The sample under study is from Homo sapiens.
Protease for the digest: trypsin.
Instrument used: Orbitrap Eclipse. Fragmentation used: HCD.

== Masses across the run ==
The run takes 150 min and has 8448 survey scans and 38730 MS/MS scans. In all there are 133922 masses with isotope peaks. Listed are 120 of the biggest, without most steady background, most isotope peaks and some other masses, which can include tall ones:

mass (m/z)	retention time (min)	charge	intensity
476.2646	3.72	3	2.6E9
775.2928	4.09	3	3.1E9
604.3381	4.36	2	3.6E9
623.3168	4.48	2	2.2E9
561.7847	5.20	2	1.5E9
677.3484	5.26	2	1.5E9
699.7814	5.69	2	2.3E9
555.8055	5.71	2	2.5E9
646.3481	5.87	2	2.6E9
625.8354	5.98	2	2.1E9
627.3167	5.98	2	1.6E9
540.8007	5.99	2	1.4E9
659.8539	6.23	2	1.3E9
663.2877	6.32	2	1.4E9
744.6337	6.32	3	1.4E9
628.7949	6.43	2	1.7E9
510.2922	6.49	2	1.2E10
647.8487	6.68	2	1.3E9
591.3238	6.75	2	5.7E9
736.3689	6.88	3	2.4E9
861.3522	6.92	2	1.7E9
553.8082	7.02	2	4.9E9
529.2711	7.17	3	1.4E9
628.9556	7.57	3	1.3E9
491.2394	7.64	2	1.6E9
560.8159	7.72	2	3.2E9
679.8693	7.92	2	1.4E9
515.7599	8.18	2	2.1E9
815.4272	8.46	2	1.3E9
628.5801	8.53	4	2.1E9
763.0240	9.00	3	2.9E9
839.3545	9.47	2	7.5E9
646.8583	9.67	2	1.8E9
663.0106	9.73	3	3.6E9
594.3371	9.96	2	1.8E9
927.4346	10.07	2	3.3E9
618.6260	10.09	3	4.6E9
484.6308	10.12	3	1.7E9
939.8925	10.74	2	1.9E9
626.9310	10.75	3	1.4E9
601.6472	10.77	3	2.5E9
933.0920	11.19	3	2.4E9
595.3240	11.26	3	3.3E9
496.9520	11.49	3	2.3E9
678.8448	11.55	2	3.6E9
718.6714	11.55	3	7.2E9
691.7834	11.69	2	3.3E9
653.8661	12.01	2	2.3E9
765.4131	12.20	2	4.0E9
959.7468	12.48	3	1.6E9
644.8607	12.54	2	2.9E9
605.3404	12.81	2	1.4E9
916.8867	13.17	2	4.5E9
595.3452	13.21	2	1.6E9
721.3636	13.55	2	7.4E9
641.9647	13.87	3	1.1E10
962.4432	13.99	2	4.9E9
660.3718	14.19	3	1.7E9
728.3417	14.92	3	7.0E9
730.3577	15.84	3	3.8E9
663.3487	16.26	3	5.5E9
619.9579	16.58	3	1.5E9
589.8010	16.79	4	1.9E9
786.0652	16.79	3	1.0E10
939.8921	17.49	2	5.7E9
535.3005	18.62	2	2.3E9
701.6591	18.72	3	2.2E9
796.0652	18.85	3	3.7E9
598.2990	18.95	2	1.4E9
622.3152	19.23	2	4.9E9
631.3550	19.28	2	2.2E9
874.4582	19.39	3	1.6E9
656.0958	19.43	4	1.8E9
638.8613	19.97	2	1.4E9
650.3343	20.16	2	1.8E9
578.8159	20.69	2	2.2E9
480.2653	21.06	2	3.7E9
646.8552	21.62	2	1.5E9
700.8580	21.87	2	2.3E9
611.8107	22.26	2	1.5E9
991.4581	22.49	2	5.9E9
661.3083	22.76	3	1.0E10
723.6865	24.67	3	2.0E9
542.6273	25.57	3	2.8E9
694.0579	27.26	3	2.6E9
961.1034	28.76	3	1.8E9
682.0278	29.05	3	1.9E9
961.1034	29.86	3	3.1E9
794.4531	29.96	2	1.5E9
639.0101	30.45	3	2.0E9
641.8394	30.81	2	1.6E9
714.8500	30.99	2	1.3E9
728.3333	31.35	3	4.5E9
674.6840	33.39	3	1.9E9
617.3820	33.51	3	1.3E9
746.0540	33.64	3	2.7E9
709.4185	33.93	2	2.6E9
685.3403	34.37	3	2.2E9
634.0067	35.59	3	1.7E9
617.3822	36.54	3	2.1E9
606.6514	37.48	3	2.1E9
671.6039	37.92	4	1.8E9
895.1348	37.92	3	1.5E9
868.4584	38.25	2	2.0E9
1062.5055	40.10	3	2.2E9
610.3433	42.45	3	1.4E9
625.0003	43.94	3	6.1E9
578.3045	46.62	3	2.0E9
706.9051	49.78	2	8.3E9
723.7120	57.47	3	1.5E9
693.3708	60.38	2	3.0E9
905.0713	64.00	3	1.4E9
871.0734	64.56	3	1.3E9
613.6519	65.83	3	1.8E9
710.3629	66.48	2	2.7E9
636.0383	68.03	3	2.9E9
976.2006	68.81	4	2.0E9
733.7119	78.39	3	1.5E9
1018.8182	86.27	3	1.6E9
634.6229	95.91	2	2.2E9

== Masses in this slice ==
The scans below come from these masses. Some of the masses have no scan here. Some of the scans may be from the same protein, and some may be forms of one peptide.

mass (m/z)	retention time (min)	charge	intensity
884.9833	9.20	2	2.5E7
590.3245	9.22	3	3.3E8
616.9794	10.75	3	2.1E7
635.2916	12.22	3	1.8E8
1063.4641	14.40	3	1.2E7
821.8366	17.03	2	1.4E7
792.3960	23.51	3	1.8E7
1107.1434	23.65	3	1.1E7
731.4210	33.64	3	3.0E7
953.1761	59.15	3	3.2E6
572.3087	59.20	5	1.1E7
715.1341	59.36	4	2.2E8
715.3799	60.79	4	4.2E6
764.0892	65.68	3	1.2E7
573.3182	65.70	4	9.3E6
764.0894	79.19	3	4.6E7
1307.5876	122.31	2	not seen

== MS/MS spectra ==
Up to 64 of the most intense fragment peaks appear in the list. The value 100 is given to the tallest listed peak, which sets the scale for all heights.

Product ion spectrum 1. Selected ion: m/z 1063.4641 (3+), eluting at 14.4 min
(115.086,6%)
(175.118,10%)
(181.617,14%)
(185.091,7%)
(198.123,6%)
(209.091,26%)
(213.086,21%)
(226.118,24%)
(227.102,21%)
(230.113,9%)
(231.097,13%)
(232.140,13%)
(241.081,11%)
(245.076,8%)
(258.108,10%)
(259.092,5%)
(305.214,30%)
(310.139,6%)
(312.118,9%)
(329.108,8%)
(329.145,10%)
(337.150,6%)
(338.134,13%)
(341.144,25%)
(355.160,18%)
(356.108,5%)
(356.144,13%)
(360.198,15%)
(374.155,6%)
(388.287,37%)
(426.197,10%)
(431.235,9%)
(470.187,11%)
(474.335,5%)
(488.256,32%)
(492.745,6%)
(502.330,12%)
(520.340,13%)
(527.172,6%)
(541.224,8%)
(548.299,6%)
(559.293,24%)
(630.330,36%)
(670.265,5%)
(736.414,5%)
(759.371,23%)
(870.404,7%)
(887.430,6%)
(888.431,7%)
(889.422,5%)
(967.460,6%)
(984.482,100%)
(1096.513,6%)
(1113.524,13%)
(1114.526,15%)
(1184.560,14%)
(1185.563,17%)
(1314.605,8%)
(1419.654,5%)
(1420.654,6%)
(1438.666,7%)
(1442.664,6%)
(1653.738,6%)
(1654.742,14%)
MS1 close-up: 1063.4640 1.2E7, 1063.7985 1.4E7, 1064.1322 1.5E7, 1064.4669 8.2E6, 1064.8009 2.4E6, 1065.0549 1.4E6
Peptide call: (ac)-TTESGSDS(ph)ESK(tmtpro)PDQEAEPQEAAGAQGR - 30%; else (ac)-TTESGS(ph)DSESK(tmtpro)PDQEAEPQEAAGAQGR - 30%; else (ac)-TTESGSDSES(ph)K(tmtpro)PDQEAEPQEAAGAQGR - 25%; else (ac)-TTES(ph)GSDSESK(tmtpro)PDQEAEPQEAAGAQGR - 10%
Protein: Band 4.1-like protein 3 (EPB41L3, Q9Y2J2)
Fragment assignments for the first candidate: 175.12 -> y1; 185.09 -> internal PD-CO; 198.12 -> internal PQ-CO; 213.09 -> internal PD; 226.12 -> internal PQ; 227.10 -> b2-H2O; 230.11 -> internal QE-CO; 231.10 -> internal TE; 232.14 -> y2; 258.11 -> internal QE; 305.21 -> intact tag; 329.15 -> internal QEA; 337.15 -> internal EPQ-H2O; 341.14 -> internal PDQ; 355.16 -> internal EPQ; 356.14 -> b3-H2O; 360.20 -> y3; 374.16 -> b3; 426.20 -> internal AEPQ; 431.24 -> y4; 470.19 -> internal PDQE; 488.26 -> y5; 492.75 -> y10²⁺; 502.33 -> internal SK(tmtpro)-H2O; 520.34 -> internal SK(tmtpro); 541.22 -> internal PDQEA; 559.29 -> y6; 630.33 -> y7; 670.27 -> internal PDQEAE; 759.37 -> y8; 870.40 -> y9-NH3; 887.43 -> y9; 967.46 -> y10-NH3; 984.48 -> y10; 1113.52 -> y11; 1114.53 -> y11 M+1; 1184.56 -> y12; 1185.56 -> y12 M+1; 1653.74 -> y16

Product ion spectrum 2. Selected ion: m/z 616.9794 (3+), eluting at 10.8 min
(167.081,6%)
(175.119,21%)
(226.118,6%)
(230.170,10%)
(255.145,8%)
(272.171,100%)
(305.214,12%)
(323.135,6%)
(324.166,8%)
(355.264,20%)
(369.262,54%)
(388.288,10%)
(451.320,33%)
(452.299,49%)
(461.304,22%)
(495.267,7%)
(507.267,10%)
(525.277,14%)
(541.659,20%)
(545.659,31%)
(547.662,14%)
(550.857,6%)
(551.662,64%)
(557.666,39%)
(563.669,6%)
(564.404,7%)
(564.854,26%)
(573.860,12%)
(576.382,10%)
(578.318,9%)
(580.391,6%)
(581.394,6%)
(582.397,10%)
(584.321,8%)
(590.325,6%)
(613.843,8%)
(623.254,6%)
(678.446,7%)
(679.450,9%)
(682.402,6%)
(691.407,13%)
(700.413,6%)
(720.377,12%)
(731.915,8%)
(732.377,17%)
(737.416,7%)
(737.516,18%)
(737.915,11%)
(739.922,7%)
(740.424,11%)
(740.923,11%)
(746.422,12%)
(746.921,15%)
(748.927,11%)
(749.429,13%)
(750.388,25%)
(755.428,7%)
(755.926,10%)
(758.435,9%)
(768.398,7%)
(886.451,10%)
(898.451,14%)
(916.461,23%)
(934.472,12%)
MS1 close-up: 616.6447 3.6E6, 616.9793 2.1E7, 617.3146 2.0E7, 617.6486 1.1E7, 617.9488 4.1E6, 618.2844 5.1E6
Peptide call: (tmtpro)-K(tmtpro)PS(ph)PQPSS(ph)PR - 95%; else (tmtpro)-K(tmtpro)PS(ph)PQPS(ph)SPR - 5%
Protein: Cyclin-K (CCNK, O75909)
Fragment assignments for the first candidate: 175.12 -> y1; 255.15 -> y2-NH3; 272.17 -> y2; 305.21 -> intact tag; 369.26 -> b1²⁺; 452.30 -> b3-H3PO4²⁺; 525.28 -> y5-H3PO4; 564.85 -> b5-H3PO4²⁺; 584.32 -> precursor-H3PO4³⁺; 613.84 -> b5²⁺; 623.25 -> y5; 737.52 -> b1; 750.39 -> y7-H3PO4

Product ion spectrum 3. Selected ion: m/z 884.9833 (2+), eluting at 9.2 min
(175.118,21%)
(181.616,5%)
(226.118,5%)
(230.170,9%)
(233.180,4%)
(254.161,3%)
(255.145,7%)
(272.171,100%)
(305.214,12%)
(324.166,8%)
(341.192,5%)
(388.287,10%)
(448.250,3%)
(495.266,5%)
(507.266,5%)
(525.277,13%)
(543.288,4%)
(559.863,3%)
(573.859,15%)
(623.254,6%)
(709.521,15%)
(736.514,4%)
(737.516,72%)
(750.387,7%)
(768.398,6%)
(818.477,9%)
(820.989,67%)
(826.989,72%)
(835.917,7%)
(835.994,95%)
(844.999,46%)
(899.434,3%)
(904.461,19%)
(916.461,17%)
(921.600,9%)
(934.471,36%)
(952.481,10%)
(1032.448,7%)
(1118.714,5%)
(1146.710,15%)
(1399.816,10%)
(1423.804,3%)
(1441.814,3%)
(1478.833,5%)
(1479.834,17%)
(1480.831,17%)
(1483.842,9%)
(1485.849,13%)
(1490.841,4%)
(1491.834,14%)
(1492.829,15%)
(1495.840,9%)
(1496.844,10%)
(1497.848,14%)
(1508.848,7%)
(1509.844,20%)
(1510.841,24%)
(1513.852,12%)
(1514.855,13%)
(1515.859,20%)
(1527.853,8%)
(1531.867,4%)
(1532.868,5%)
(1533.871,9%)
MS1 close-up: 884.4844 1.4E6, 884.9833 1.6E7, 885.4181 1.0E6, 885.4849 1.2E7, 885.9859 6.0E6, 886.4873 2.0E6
Compared with scan 2, the neutral mass is about 79.96 Da lighter. The peaks in common include that scan's b1, y1, y2 and y5. Moved by the same mass, divided by the ion's charge: scan 2's b5²⁺ to 573.86.
Peptide call: (tmtpro)-K(tmtpro)PSPQPSS(ph)PR - 99%
Protein: Cyclin-K (CCNK, O75909)
Fragment assignments: 175.12 -> y1; 226.12 -> internal PQ; 254.16 -> y2-H2O; 255.15 -> y2-NH3; 272.17 -> y2; 305.21 -> intact tag; 341.19 -> y3-H3PO4; 525.28 -> y5-H3PO4; 573.86 -> b5²⁺; 623.25 -> y5; 709.52 -> a1; 737.52 -> b1; 750.39 -> y7-H3PO4; 835.99 -> precursor-H3PO4²⁺; 921.60 -> b3; 934.47 -> y9-H3PO4; 1032.45 -> y9; 1118.71 -> a5; 1146.71 -> b5; 1399.82 -> b8-H3PO4

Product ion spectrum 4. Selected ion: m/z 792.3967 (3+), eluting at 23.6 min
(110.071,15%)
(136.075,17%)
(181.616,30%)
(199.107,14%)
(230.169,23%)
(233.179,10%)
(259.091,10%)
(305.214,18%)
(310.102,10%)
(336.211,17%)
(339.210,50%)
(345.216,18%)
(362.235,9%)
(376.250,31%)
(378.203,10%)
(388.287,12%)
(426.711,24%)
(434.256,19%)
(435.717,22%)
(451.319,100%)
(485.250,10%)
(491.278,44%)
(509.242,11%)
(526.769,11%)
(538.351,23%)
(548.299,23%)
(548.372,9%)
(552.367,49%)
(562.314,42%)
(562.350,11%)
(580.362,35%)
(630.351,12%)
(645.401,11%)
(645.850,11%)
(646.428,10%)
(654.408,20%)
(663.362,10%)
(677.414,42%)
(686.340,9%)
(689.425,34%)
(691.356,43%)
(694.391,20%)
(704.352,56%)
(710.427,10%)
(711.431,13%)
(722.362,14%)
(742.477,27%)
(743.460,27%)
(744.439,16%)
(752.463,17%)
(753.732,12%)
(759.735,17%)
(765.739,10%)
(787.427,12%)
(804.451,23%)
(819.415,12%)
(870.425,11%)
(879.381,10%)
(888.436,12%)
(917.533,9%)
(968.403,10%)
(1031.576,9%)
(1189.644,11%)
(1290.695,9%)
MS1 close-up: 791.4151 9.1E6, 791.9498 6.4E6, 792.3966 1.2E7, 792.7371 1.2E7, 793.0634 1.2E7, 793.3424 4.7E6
Peptide call: (tmtpro)-ENSSPS(ph)VTSANLDHTK(tmtpro) - 65%; else (tmtpro)-ENSS(ph)PSVTSANLDHTK(tmtpro) - 25%; else (tmtpro)-ENS(ph)SPSVTSANLDHTK(tmtpro) - 10%
Protein: Cyclin-K (CCNK, O75909)
Fragment assignments for the first candidate: 110.07 -> immonium H; 305.21 -> intact tag; 336.21 -> y3-H2O²⁺; 345.22 -> y3²⁺; 434.26 -> b1; 451.32 -> y1; 548.30 -> b2; 552.37 -> y2; 645.85 -> y9²⁺; 689.43 -> y3; 704.35 -> b4-H2O; 722.36 -> b4; 759.74 -> precursor-H3PO4³⁺; 787.43 -> y4-NH3; 804.45 -> y4; 819.42 -> b5; 888.44 -> b6-H3PO4; 917.53 -> y5; 968.40 -> b6-H2O; 1031.58 -> y6; 1189.64 -> y8; 1290.70 -> y9

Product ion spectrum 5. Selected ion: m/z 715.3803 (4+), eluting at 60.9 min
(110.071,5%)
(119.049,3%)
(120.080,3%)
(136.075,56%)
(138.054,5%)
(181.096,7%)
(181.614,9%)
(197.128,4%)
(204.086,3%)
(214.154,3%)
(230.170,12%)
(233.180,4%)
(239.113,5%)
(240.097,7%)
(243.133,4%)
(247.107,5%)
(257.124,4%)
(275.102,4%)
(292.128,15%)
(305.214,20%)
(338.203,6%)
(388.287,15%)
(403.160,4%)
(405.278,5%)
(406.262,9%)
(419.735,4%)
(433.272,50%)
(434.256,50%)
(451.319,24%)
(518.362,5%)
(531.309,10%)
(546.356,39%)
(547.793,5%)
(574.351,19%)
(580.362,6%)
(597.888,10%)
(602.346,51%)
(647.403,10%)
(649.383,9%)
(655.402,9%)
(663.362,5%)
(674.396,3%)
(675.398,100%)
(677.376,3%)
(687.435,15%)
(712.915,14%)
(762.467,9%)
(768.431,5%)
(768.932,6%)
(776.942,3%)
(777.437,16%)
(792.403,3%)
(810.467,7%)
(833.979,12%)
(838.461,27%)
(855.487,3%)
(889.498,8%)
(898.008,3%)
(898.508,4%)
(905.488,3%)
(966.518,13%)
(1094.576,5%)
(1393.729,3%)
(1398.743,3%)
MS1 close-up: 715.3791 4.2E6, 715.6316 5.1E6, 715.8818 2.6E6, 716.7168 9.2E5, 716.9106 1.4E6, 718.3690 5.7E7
Peptide call: (tmtpro)-QLEYQQLEDDK(tmtpro)LS(ph)Q(deam)K(tmtpro) - 90%
Protein: Band 4.1-like protein 3 (EPB41L3, Q9Y2J2)
Fragment assignments: 136.08 -> immonium Y; 243.13 -> internal LE; 257.12 -> internal QQ; 292.13 -> internal YQ; 305.21 -> intact tag; 405.28 -> a1; 433.27 -> b1; 451.32 -> y1; 518.36 -> a2; 546.36 -> b2; 580.36 -> y2; 597.89 -> y5-H3PO4²⁺; 647.40 -> a3; 649.38 -> y3-H3PO4; 655.40 -> y6-H3PO4²⁺; 663.36 -> internal DDK(tmtpro); 675.40 -> b3; 712.92 -> y7-H3PO4²⁺; 762.47 -> y4-H3PO4; 777.44 -> y8-H3PO4²⁺; 792.40 -> internal EDDK(tmtpro); 810.47 -> a4; 833.98 -> y9-H3PO4²⁺; 838.46 -> b4; 898.01 -> y10-H3PO4²⁺; 898.51 -> y10-H3PO4²⁺ M+1; 966.52 -> b5; 1094.58 -> b6

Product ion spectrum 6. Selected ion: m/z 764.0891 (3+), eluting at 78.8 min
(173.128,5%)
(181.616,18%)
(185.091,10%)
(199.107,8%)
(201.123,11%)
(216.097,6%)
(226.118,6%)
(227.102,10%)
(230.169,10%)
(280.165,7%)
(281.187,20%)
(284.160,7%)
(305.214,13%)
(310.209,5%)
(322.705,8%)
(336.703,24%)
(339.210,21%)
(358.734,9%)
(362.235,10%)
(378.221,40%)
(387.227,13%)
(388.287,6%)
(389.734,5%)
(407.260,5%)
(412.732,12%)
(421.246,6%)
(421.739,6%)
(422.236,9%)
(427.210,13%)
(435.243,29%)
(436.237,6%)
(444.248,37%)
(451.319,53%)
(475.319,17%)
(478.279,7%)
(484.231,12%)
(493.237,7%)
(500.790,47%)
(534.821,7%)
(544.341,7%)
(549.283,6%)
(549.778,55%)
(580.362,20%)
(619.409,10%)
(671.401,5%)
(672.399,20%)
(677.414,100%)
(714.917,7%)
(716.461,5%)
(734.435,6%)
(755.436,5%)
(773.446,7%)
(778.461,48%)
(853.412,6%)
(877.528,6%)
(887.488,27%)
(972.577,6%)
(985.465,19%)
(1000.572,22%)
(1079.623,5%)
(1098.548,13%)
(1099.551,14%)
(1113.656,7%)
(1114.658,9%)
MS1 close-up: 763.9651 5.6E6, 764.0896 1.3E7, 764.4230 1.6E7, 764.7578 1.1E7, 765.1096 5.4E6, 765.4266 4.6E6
Peptide call: (tmtpro)-GIS(ph)QTNLITTVTPEK(tmtpro) - 99%
Protein: Band 4.1-like protein 3 (EPB41L3, Q9Y2J2)
Fragment assignments: 173.13 -> internal TV-CO; 199.11 -> internal TP; 201.12 -> internal TV; 216.10 -> internal TN; 227.10 -> internal PE; 305.21 -> intact tag; 339.21 -> y3²⁺; 362.24 -> b1; 389.73 -> y4²⁺; 451.32 -> y1; 475.32 -> b2; 544.34 -> b3-H3PO4; 580.36 -> y2; 672.40 -> b4-H3PO4; 677.41 -> y3; 773.45 -> b5-H3PO4; 778.46 -> y4; 853.41 -> b5-H2O; 877.53 -> y5; 887.49 -> b6-H3PO4; 985.47 -> b6; 1000.57 -> b7-H3PO4; 1079.62 -> y7; 1098.55 -> b7; 1099.55 -> b7 M+1; 1113.66 -> b8-H3PO4; 1114.66 -> b8-H3PO4 M+1

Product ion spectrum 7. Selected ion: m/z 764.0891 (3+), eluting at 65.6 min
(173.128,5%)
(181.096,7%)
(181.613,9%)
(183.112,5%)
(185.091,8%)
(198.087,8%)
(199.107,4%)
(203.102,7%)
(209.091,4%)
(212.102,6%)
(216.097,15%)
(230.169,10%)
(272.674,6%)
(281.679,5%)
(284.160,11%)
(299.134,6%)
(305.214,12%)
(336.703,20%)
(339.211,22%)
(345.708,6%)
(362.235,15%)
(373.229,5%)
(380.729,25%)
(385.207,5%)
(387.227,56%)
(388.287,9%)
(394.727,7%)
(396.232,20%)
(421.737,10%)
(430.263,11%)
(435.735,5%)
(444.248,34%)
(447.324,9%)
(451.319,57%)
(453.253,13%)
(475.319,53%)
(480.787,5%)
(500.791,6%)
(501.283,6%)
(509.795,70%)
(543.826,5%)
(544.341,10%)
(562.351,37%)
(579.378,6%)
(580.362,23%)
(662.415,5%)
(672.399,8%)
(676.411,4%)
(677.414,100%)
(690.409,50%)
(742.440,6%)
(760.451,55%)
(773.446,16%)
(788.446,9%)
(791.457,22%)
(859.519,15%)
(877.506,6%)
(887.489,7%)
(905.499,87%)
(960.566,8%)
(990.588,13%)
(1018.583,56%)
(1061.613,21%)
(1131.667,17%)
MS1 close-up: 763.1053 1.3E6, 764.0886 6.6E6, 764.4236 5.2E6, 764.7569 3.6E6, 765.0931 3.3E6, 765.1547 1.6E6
The same precursor as scan 6, but 13 min earlier. A modification may sit on another residue here, which would move the fragments between the two sites. The peaks in common include scan 6's b1, b2, y1, y2, y3 and y3²⁺.
Peptide call: (tmtpro)-GISQTNLITTVT(ph)PEK(tmtpro) - 99%
Protein: Band 4.1-like protein 3 (EPB41L3, Q9Y2J2)
Fragment assignments: 185.09 -> internal TT-H2O; 198.09 -> internal SQ-H2O; 203.10 -> internal TT; 216.10 -> internal SQ; 281.68 -> y2-H2O²⁺; 305.21 -> intact tag; 339.21 -> y3²⁺; 362.24 -> b1; 380.73 -> y4-H3PO4²⁺; 430.26 -> y5-H3PO4²⁺; 447.32 -> a2; 451.32 -> y1; 475.32 -> b2; 480.79 -> y6-H3PO4²⁺; 544.34 -> b3-H2O; 562.35 -> b3; 580.36 -> y2; 662.42 -> a4; 672.40 -> b4-H2O; 677.41 -> y3; 690.41 -> b4; 760.45 -> y4-H3PO4; 773.45 -> b5-H2O; 791.46 -> b5; 859.52 -> y5-H3PO4; 877.51 -> a6; 887.49 -> b6-H2O; 905.50 -> b6; 960.57 -> y6-H3PO4; 990.59 -> a7; 1018.58 -> b7; 1061.61 -> y7-H3PO4; 1131.67 -> b8

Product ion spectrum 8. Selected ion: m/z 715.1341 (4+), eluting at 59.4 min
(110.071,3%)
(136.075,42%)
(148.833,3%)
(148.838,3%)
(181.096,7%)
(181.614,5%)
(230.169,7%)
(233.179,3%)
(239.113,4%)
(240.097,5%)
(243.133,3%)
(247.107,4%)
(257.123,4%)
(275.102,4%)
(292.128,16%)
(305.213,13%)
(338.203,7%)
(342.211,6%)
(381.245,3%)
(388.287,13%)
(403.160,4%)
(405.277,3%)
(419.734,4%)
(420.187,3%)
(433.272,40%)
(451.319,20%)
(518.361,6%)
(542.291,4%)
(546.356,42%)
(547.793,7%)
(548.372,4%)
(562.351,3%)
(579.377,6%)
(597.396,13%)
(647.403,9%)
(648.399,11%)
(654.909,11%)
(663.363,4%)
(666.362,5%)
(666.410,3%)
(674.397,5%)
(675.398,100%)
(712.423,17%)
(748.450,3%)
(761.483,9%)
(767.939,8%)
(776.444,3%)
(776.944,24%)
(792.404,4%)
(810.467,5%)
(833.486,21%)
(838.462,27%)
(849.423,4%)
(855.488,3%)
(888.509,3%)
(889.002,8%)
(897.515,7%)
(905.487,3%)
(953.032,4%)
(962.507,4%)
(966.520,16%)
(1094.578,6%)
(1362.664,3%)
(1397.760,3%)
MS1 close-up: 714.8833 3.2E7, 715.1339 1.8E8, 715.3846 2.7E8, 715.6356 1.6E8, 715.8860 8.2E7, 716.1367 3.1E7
Compared with scan 5, the neutral mass is about 0.98 Da lighter. Recurring here: that scan's b1, b2, b3, b4, b5, b6 and y1. Shifted by that mass: scan 5's y2 to 579.38.
Peptide call: (tmtpro)-QLEYQQLEDDK(tmtpro)LS(ph)QK(tmtpro) - 99%
Protein: Band 4.1-like protein 3 (EPB41L3, Q9Y2J2)
Fragment assignments: 136.08 -> immonium Y; 243.13 -> internal LE; 257.12 -> internal QQ; 292.13 -> internal YQ; 305.21 -> intact tag; 381.25 -> y4-H3PO4²⁺; 405.28 -> a1; 420.19 -> internal YQQ; 433.27 -> b1; 451.32 -> y1; 518.36 -> a2; 546.36 -> b2; 562.35 -> y2-NH3; 579.38 -> y2; 597.40 -> y5-H3PO4²⁺; 647.40 -> a3; 648.40 -> y3-H3PO4; 654.91 -> y6-H3PO4²⁺; 663.36 -> internal DDK(tmtpro); 675.40 -> b3; 712.42 -> y7-H3PO4²⁺; 761.48 -> y4-H3PO4; 776.44 -> internal DDK(tmtpro)L; 776.94 -> y8-H3PO4²⁺; 792.40 -> internal EDDK(tmtpro); 810.47 -> a4; 833.49 -> y9-H3PO4²⁺; 838.46 -> b4; 897.52 -> y10-H3PO4²⁺; 966.52 -> b5; 1094.58 -> b6

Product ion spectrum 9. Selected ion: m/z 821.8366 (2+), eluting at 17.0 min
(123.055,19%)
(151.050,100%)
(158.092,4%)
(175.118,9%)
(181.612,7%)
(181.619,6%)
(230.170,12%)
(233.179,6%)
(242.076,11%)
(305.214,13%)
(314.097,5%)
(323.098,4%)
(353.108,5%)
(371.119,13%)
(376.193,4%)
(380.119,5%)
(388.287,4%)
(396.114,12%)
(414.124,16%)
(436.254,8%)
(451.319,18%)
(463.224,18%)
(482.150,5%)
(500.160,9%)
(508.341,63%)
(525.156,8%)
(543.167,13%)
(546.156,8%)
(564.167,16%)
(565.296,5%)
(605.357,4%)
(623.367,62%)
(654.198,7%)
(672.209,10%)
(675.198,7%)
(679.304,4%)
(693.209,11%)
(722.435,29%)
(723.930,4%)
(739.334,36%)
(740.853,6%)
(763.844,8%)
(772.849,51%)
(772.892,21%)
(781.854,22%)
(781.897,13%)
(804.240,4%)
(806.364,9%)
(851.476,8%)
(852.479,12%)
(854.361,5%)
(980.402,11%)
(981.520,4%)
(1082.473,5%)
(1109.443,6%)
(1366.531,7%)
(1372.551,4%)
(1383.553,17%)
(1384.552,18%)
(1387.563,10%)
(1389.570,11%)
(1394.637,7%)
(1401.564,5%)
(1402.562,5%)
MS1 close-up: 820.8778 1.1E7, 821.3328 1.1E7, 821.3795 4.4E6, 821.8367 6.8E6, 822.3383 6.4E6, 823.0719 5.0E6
Peptide call: (tmtpro)-MEGS(ph)DFESSGGR - 99%
Protein: Inhibitor of growth protein 5 (ING5, Q8WYH8)
Fragment assignments: 158.09 -> y1-NH3; 175.12 -> y1; 305.21 -> intact tag; 376.19 -> y4; 436.25 -> b1; 463.22 -> y5; 565.30 -> b2; 739.33 -> y7; 772.85 -> precursor-H3PO4²⁺; 806.36 -> b5-H3PO4; 854.36 -> y8; 980.40 -> y10-H3PO4; 1082.47 -> b7-H3PO4; 1109.44 -> y11-H3PO4

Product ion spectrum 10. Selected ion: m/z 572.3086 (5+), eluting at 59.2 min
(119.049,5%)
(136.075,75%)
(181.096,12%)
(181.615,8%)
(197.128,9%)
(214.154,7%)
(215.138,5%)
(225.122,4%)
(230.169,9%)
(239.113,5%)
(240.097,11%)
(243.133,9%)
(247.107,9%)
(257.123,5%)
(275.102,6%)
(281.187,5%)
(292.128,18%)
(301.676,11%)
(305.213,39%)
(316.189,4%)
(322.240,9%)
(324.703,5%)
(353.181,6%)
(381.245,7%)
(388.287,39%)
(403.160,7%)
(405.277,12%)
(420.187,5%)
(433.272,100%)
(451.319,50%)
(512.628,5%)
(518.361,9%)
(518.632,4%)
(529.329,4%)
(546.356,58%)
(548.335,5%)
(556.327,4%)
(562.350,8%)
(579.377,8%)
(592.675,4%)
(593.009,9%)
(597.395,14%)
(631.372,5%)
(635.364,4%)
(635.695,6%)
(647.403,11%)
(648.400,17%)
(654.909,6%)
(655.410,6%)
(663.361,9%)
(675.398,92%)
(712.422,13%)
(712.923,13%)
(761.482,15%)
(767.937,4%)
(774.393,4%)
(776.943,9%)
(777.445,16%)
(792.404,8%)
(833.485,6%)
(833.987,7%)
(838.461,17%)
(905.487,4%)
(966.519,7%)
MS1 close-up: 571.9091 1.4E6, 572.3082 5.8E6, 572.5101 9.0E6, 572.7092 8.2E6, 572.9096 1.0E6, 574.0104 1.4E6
The same neutral mass as scan 8, in a different charge state and at about the same time. The peaks in common include that scan's b1, b2, b3, b4, b5, y1 and y2.
Peptide call: (tmtpro)-QLEYQQLEDDK(tmtpro)LS(ph)QK(tmtpro) - 99%
Protein: Band 4.1-like protein 3 (EPB41L3, Q9Y2J2)
Fragment assignments: 136.08 -> immonium Y; 215.14 -> internal LE-CO; 225.12 -> internal LE-H2O; 243.13 -> internal LE; 257.12 -> internal QQ; 292.13 -> internal YQ; 305.21 -> intact tag; 324.70 -> y3-H3PO4²⁺; 381.25 -> y4-H3PO4²⁺; 405.28 -> a1; 420.19 -> internal YQQ; 433.27 -> b1; 451.32 -> y1; 518.36 -> a2; 529.33 -> b2-NH3; 546.36 -> b2; 548.34 -> internal DK(tmtpro); 562.35 -> y2-NH3; 579.38 -> y2; 597.40 -> y5-H3PO4²⁺; 647.40 -> a3; 648.40 -> y3-H3PO4; 654.91 -> y6-H3PO4²⁺; 655.41 -> y6-H3PO4²⁺ M+1; 663.36 -> internal DDK(tmtpro); 675.40 -> b3; 712.42 -> y7-H3PO4²⁺; 712.92 -> y7-H3PO4²⁺ M+1; 761.48 -> y4-H3PO4; 776.94 -> y8-H3PO4²⁺; 777.45 -> y8-H3PO4²⁺ M+1; 792.40 -> internal EDDK(tmtpro); 833.49 -> y9-H3PO4²⁺; 833.99 -> y9-H3PO4²⁺ M+1; 838.46 -> b4; 966.52 -> b5

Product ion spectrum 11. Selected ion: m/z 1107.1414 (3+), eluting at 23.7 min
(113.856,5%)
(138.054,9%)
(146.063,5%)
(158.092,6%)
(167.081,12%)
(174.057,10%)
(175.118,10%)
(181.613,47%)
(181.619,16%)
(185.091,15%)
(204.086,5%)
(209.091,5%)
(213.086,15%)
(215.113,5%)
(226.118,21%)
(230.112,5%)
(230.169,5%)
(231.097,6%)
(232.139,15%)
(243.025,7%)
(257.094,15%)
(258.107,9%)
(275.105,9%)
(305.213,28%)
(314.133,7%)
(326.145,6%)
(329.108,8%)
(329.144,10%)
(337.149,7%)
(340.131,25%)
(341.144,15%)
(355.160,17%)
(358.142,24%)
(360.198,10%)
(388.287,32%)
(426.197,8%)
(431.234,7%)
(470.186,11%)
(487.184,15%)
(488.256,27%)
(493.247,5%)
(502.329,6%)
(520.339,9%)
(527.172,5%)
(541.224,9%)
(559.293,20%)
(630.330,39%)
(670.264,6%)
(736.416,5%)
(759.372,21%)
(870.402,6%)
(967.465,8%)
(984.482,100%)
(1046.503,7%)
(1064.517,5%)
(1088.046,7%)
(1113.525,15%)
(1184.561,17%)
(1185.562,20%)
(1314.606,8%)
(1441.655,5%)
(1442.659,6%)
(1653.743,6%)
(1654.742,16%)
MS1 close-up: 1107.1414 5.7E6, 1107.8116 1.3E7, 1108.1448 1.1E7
Peptide call: (ac)-MTTESGSDS(ph)ESK(tmtpro)PDQEAEPQEAAGAQGR - 25%; else (ac)-MTTESGS(ph)DSESK(tmtpro)PDQEAEPQEAAGAQGR - 25%; else (ac)-MTTESGSDSES(ph)K(tmtpro)PDQEAEPQEAAGAQGR - 20%; else (ac)-MTT(ph)ESGSDSESK(tmtpro)PDQEAEPQEAAGAQGR - 15%
Protein: Band 4.1-like protein 3 (EPB41L3, Q9Y2J2)
Fragment assignments for the first candidate: 146.06 -> a1; 158.09 -> y1-NH3; 174.06 -> b1; 175.12 -> y1; 185.09 -> internal PD-CO; 213.09 -> internal PD; 215.11 -> y2-NH3; 226.12 -> internal PQ; 230.11 -> internal QE-CO; 231.10 -> internal TE; 232.14 -> y2; 257.09 -> b2-H2O; 258.11 -> internal QE; 275.11 -> b2; 305.21 -> intact tag; 329.14 -> internal QEA; 337.15 -> internal EPQ-H2O; 341.14 -> internal PDQ; 355.16 -> internal EPQ; 358.14 -> b3-H2O; 360.20 -> y3; 426.20 -> internal AEPQ; 431.23 -> y4; 470.19 -> internal PDQE; 487.18 -> b4-H2O; 488.26 -> y5; 502.33 -> internal SK(tmtpro)-H2O; 520.34 -> internal SK(tmtpro); 541.22 -> internal PDQEA; 559.29 -> y6; 630.33 -> y7; 670.26 -> internal PDQEAE; 759.37 -> y8; 870.40 -> y9-NH3; 967.47 -> y10-NH3; 984.48 -> y10; 1113.53 -> y11; 1184.56 -> y12; 1185.56 -> y12 M+1; 1441.66 -> y14; 1442.66 -> y14 M+1; 1653.74 -> y16

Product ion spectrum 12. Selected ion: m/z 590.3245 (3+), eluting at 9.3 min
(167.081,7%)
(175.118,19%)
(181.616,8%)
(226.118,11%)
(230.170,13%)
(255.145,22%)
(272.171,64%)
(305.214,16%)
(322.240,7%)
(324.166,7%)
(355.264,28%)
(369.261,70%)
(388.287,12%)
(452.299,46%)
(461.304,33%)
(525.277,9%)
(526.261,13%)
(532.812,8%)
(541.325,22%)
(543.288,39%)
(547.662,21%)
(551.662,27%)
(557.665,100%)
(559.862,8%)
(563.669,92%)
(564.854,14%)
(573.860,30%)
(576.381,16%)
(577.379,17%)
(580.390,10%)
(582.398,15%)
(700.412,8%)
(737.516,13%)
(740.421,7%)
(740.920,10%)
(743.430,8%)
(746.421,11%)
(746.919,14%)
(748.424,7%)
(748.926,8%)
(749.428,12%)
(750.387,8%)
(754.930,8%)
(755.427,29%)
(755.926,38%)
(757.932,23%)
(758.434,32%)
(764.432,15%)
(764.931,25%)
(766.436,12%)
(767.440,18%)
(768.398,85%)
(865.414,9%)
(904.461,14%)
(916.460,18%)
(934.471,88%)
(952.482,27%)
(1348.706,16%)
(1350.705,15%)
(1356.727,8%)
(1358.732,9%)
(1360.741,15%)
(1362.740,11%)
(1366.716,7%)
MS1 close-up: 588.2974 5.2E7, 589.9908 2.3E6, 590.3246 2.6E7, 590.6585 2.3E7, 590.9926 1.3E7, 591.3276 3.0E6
The same neutral mass as scan 3, in a different charge state and at about the same time. A modification may sit on another residue here, which would move the fragments between the two sites. Shared peaks include scan 3's b1, y1 and y2.
Peptide call: (tmtpro)-K(tmtpro)PS(ph)PQPSSPR - 99%
Protein: Cyclin-K (CCNK, O75909)
Fragment assignments: 175.12 -> y1; 226.12 -> internal PQ; 255.15 -> y2-NH3; 272.17 -> y2; 305.21 -> intact tag; 369.26 -> b1²⁺; 452.30 -> b3-H3PO4²⁺; 525.28 -> y5-H2O; 526.26 -> y5-NH3; 543.29 -> y5; 557.67 -> precursor-H3PO4³⁺; 564.85 -> b5-H3PO4²⁺; 700.41 -> b8-H3PO4²⁺; 737.52 -> b1; 750.39 -> y7-H2O; 768.40 -> y7; 934.47 -> y9-H3PO4

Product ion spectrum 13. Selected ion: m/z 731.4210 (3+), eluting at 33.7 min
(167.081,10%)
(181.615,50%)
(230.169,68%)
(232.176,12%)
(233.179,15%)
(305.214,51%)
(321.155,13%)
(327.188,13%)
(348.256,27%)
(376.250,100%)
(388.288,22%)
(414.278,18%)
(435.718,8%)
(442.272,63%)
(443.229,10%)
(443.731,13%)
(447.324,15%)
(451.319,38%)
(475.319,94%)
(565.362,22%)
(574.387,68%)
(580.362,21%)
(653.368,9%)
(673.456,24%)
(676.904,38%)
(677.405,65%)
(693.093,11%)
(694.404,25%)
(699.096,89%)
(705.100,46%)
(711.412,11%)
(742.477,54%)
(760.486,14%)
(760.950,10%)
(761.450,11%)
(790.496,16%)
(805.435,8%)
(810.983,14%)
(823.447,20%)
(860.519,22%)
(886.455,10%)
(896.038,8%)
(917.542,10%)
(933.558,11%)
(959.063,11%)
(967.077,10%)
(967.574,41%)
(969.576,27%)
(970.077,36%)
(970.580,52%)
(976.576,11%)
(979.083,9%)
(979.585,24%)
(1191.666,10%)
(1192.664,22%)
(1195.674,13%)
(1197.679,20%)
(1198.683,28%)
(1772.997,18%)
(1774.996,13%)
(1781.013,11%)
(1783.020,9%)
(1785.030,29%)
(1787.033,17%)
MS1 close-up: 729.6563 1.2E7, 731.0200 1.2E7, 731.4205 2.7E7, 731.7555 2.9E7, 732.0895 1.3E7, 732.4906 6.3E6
Peptide call: (tmtpro)-AVVVS(ph)PK(tmtpro)EENK(tmtpro) - 99%
Protein: Cyclin-K (CCNK, O75909)
Fragment assignments: 305.21 -> intact tag; 348.26 -> a1; 376.25 -> b1; 447.32 -> a2; 451.32 -> y1; 475.32 -> b2; 565.36 -> y2; 574.39 -> b3; 673.46 -> b4; 676.90 -> y6²⁺; 694.40 -> y3; 711.41 -> y7-H3PO4²⁺; 742.48 -> b5-H3PO4; 760.95 -> y8-H3PO4²⁺; 761.45 -> y8-H3PO4²⁺ M+1; 805.44 -> y4-H2O; 823.45 -> y4

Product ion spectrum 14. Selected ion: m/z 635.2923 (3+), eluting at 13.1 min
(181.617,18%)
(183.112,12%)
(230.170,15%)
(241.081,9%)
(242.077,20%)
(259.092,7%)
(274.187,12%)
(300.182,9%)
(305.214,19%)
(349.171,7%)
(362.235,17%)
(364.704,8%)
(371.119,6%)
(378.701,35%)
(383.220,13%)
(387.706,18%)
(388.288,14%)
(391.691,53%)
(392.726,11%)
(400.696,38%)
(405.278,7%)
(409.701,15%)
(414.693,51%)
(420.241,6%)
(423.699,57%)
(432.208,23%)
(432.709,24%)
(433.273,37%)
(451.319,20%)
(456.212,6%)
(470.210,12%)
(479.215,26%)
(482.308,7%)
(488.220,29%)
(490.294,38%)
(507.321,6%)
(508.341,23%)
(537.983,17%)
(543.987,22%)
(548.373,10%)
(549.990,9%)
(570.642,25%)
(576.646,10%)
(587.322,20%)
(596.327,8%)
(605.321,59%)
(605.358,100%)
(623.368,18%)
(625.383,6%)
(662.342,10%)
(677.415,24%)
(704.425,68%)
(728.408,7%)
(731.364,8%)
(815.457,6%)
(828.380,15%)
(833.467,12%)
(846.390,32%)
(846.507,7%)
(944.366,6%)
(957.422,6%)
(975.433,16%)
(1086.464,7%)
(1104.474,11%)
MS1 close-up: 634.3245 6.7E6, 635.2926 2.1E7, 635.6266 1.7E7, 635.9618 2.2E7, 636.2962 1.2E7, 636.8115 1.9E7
Peptide call: (tmtpro)-ENDLT(ph)EAT(ph)DK(tmtpro) - 80%
Protein: Ankyrin repeat domain-containing protein 31 (ANKRD31, Q8N7Z5), if the peptide is right
Fragment assignments: 305.21 -> intact tag; 400.70 -> y4-H2O²⁺; 409.70 -> y4²⁺; 451.32 -> y1; 957.42 -> b5; 1086.46 -> b6

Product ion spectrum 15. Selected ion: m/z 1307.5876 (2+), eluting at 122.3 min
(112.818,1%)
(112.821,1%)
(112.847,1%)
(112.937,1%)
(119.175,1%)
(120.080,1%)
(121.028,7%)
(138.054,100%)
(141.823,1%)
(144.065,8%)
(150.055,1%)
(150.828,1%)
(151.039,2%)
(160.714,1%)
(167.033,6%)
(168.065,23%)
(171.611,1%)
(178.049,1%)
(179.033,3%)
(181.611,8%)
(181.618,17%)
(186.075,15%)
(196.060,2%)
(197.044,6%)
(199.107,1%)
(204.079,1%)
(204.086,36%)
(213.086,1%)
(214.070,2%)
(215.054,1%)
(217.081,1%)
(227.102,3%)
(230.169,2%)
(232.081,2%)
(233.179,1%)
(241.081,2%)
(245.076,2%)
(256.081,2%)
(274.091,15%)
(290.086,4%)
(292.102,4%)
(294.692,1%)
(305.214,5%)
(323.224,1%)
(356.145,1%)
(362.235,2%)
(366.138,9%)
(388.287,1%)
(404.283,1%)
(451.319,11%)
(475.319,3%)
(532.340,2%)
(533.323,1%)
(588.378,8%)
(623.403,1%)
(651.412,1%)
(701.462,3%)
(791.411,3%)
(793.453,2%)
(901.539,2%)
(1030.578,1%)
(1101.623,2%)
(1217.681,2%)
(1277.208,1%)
Peptide call: none found

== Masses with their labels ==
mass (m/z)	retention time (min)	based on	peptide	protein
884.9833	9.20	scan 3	(tmtpro)-K(tmtpro)PSPQPSS(ph)PR	CCNK
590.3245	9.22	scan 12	(tmtpro)-K(tmtpro)PS(ph)PQPSSPR	CCNK
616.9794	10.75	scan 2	(tmtpro)-K(tmtpro)PS(ph)PQPSS(ph)PR (site uncertain)	CCNK
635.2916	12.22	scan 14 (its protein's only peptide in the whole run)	(tmtpro)-ENDLT(ph)EAT(ph)DK(tmtpro) (uncertain)	ANKRD31, if the peptide is right (rests on one peptide)
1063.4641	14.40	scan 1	(ac)-TTESGSDS(ph)ESK(tmtpro)PDQEAEPQEAAGAQGR (site uncertain)	EPB41L3
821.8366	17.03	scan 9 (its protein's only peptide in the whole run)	(tmtpro)-MEGS(ph)DFESSGGR	ING5 (rests on one peptide)
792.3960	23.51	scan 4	(tmtpro)-ENSSPS(ph)VTSANLDHTK(tmtpro) (site uncertain)	CCNK
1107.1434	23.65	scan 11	(ac)-MTTESGSDS(ph)ESK(tmtpro)PDQEAEPQEAAGAQGR (site uncertain)	EPB41L3
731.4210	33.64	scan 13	(tmtpro)-AVVVS(ph)PK(tmtpro)EENK(tmtpro)	CCNK
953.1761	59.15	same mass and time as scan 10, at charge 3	(tmtpro)-QLEYQQLEDDK(tmtpro)LS(ph)QK(tmtpro)	EPB41L3
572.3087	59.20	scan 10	(tmtpro)-QLEYQQLEDDK(tmtpro)LS(ph)QK(tmtpro)	EPB41L3
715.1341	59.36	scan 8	(tmtpro)-QLEYQQLEDDK(tmtpro)LS(ph)QK(tmtpro)	EPB41L3
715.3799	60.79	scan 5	(tmtpro)-QLEYQQLEDDK(tmtpro)LS(ph)Q(deam)K(tmtpro)	EPB41L3
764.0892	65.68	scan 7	(tmtpro)-GISQTNLITTVT(ph)PEK(tmtpro)	EPB41L3
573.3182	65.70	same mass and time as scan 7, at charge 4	(tmtpro)-GISQTNLITTVT(ph)PEK(tmtpro)	EPB41L3
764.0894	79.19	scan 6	(tmtpro)-GIS(ph)QTNLITTVTPEK(tmtpro)	EPB41L3
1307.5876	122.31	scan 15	no label	-

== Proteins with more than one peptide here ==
- Scans 1, 5, 6, 7, 8, 10 and 11: 4 peptides of Band 4.1-like protein 3 (EPB41L3, Q9Y2J2). These scans cover residues 1-28, 76-90 and 458-472 of its 1087 residues.
- Scans 2, 3, 4, 12 and 13: 3 peptides of Cyclin-K (CCNK, O75909). These scans cover residues 6-21, 322-331 and 336-346 of its 580 residues.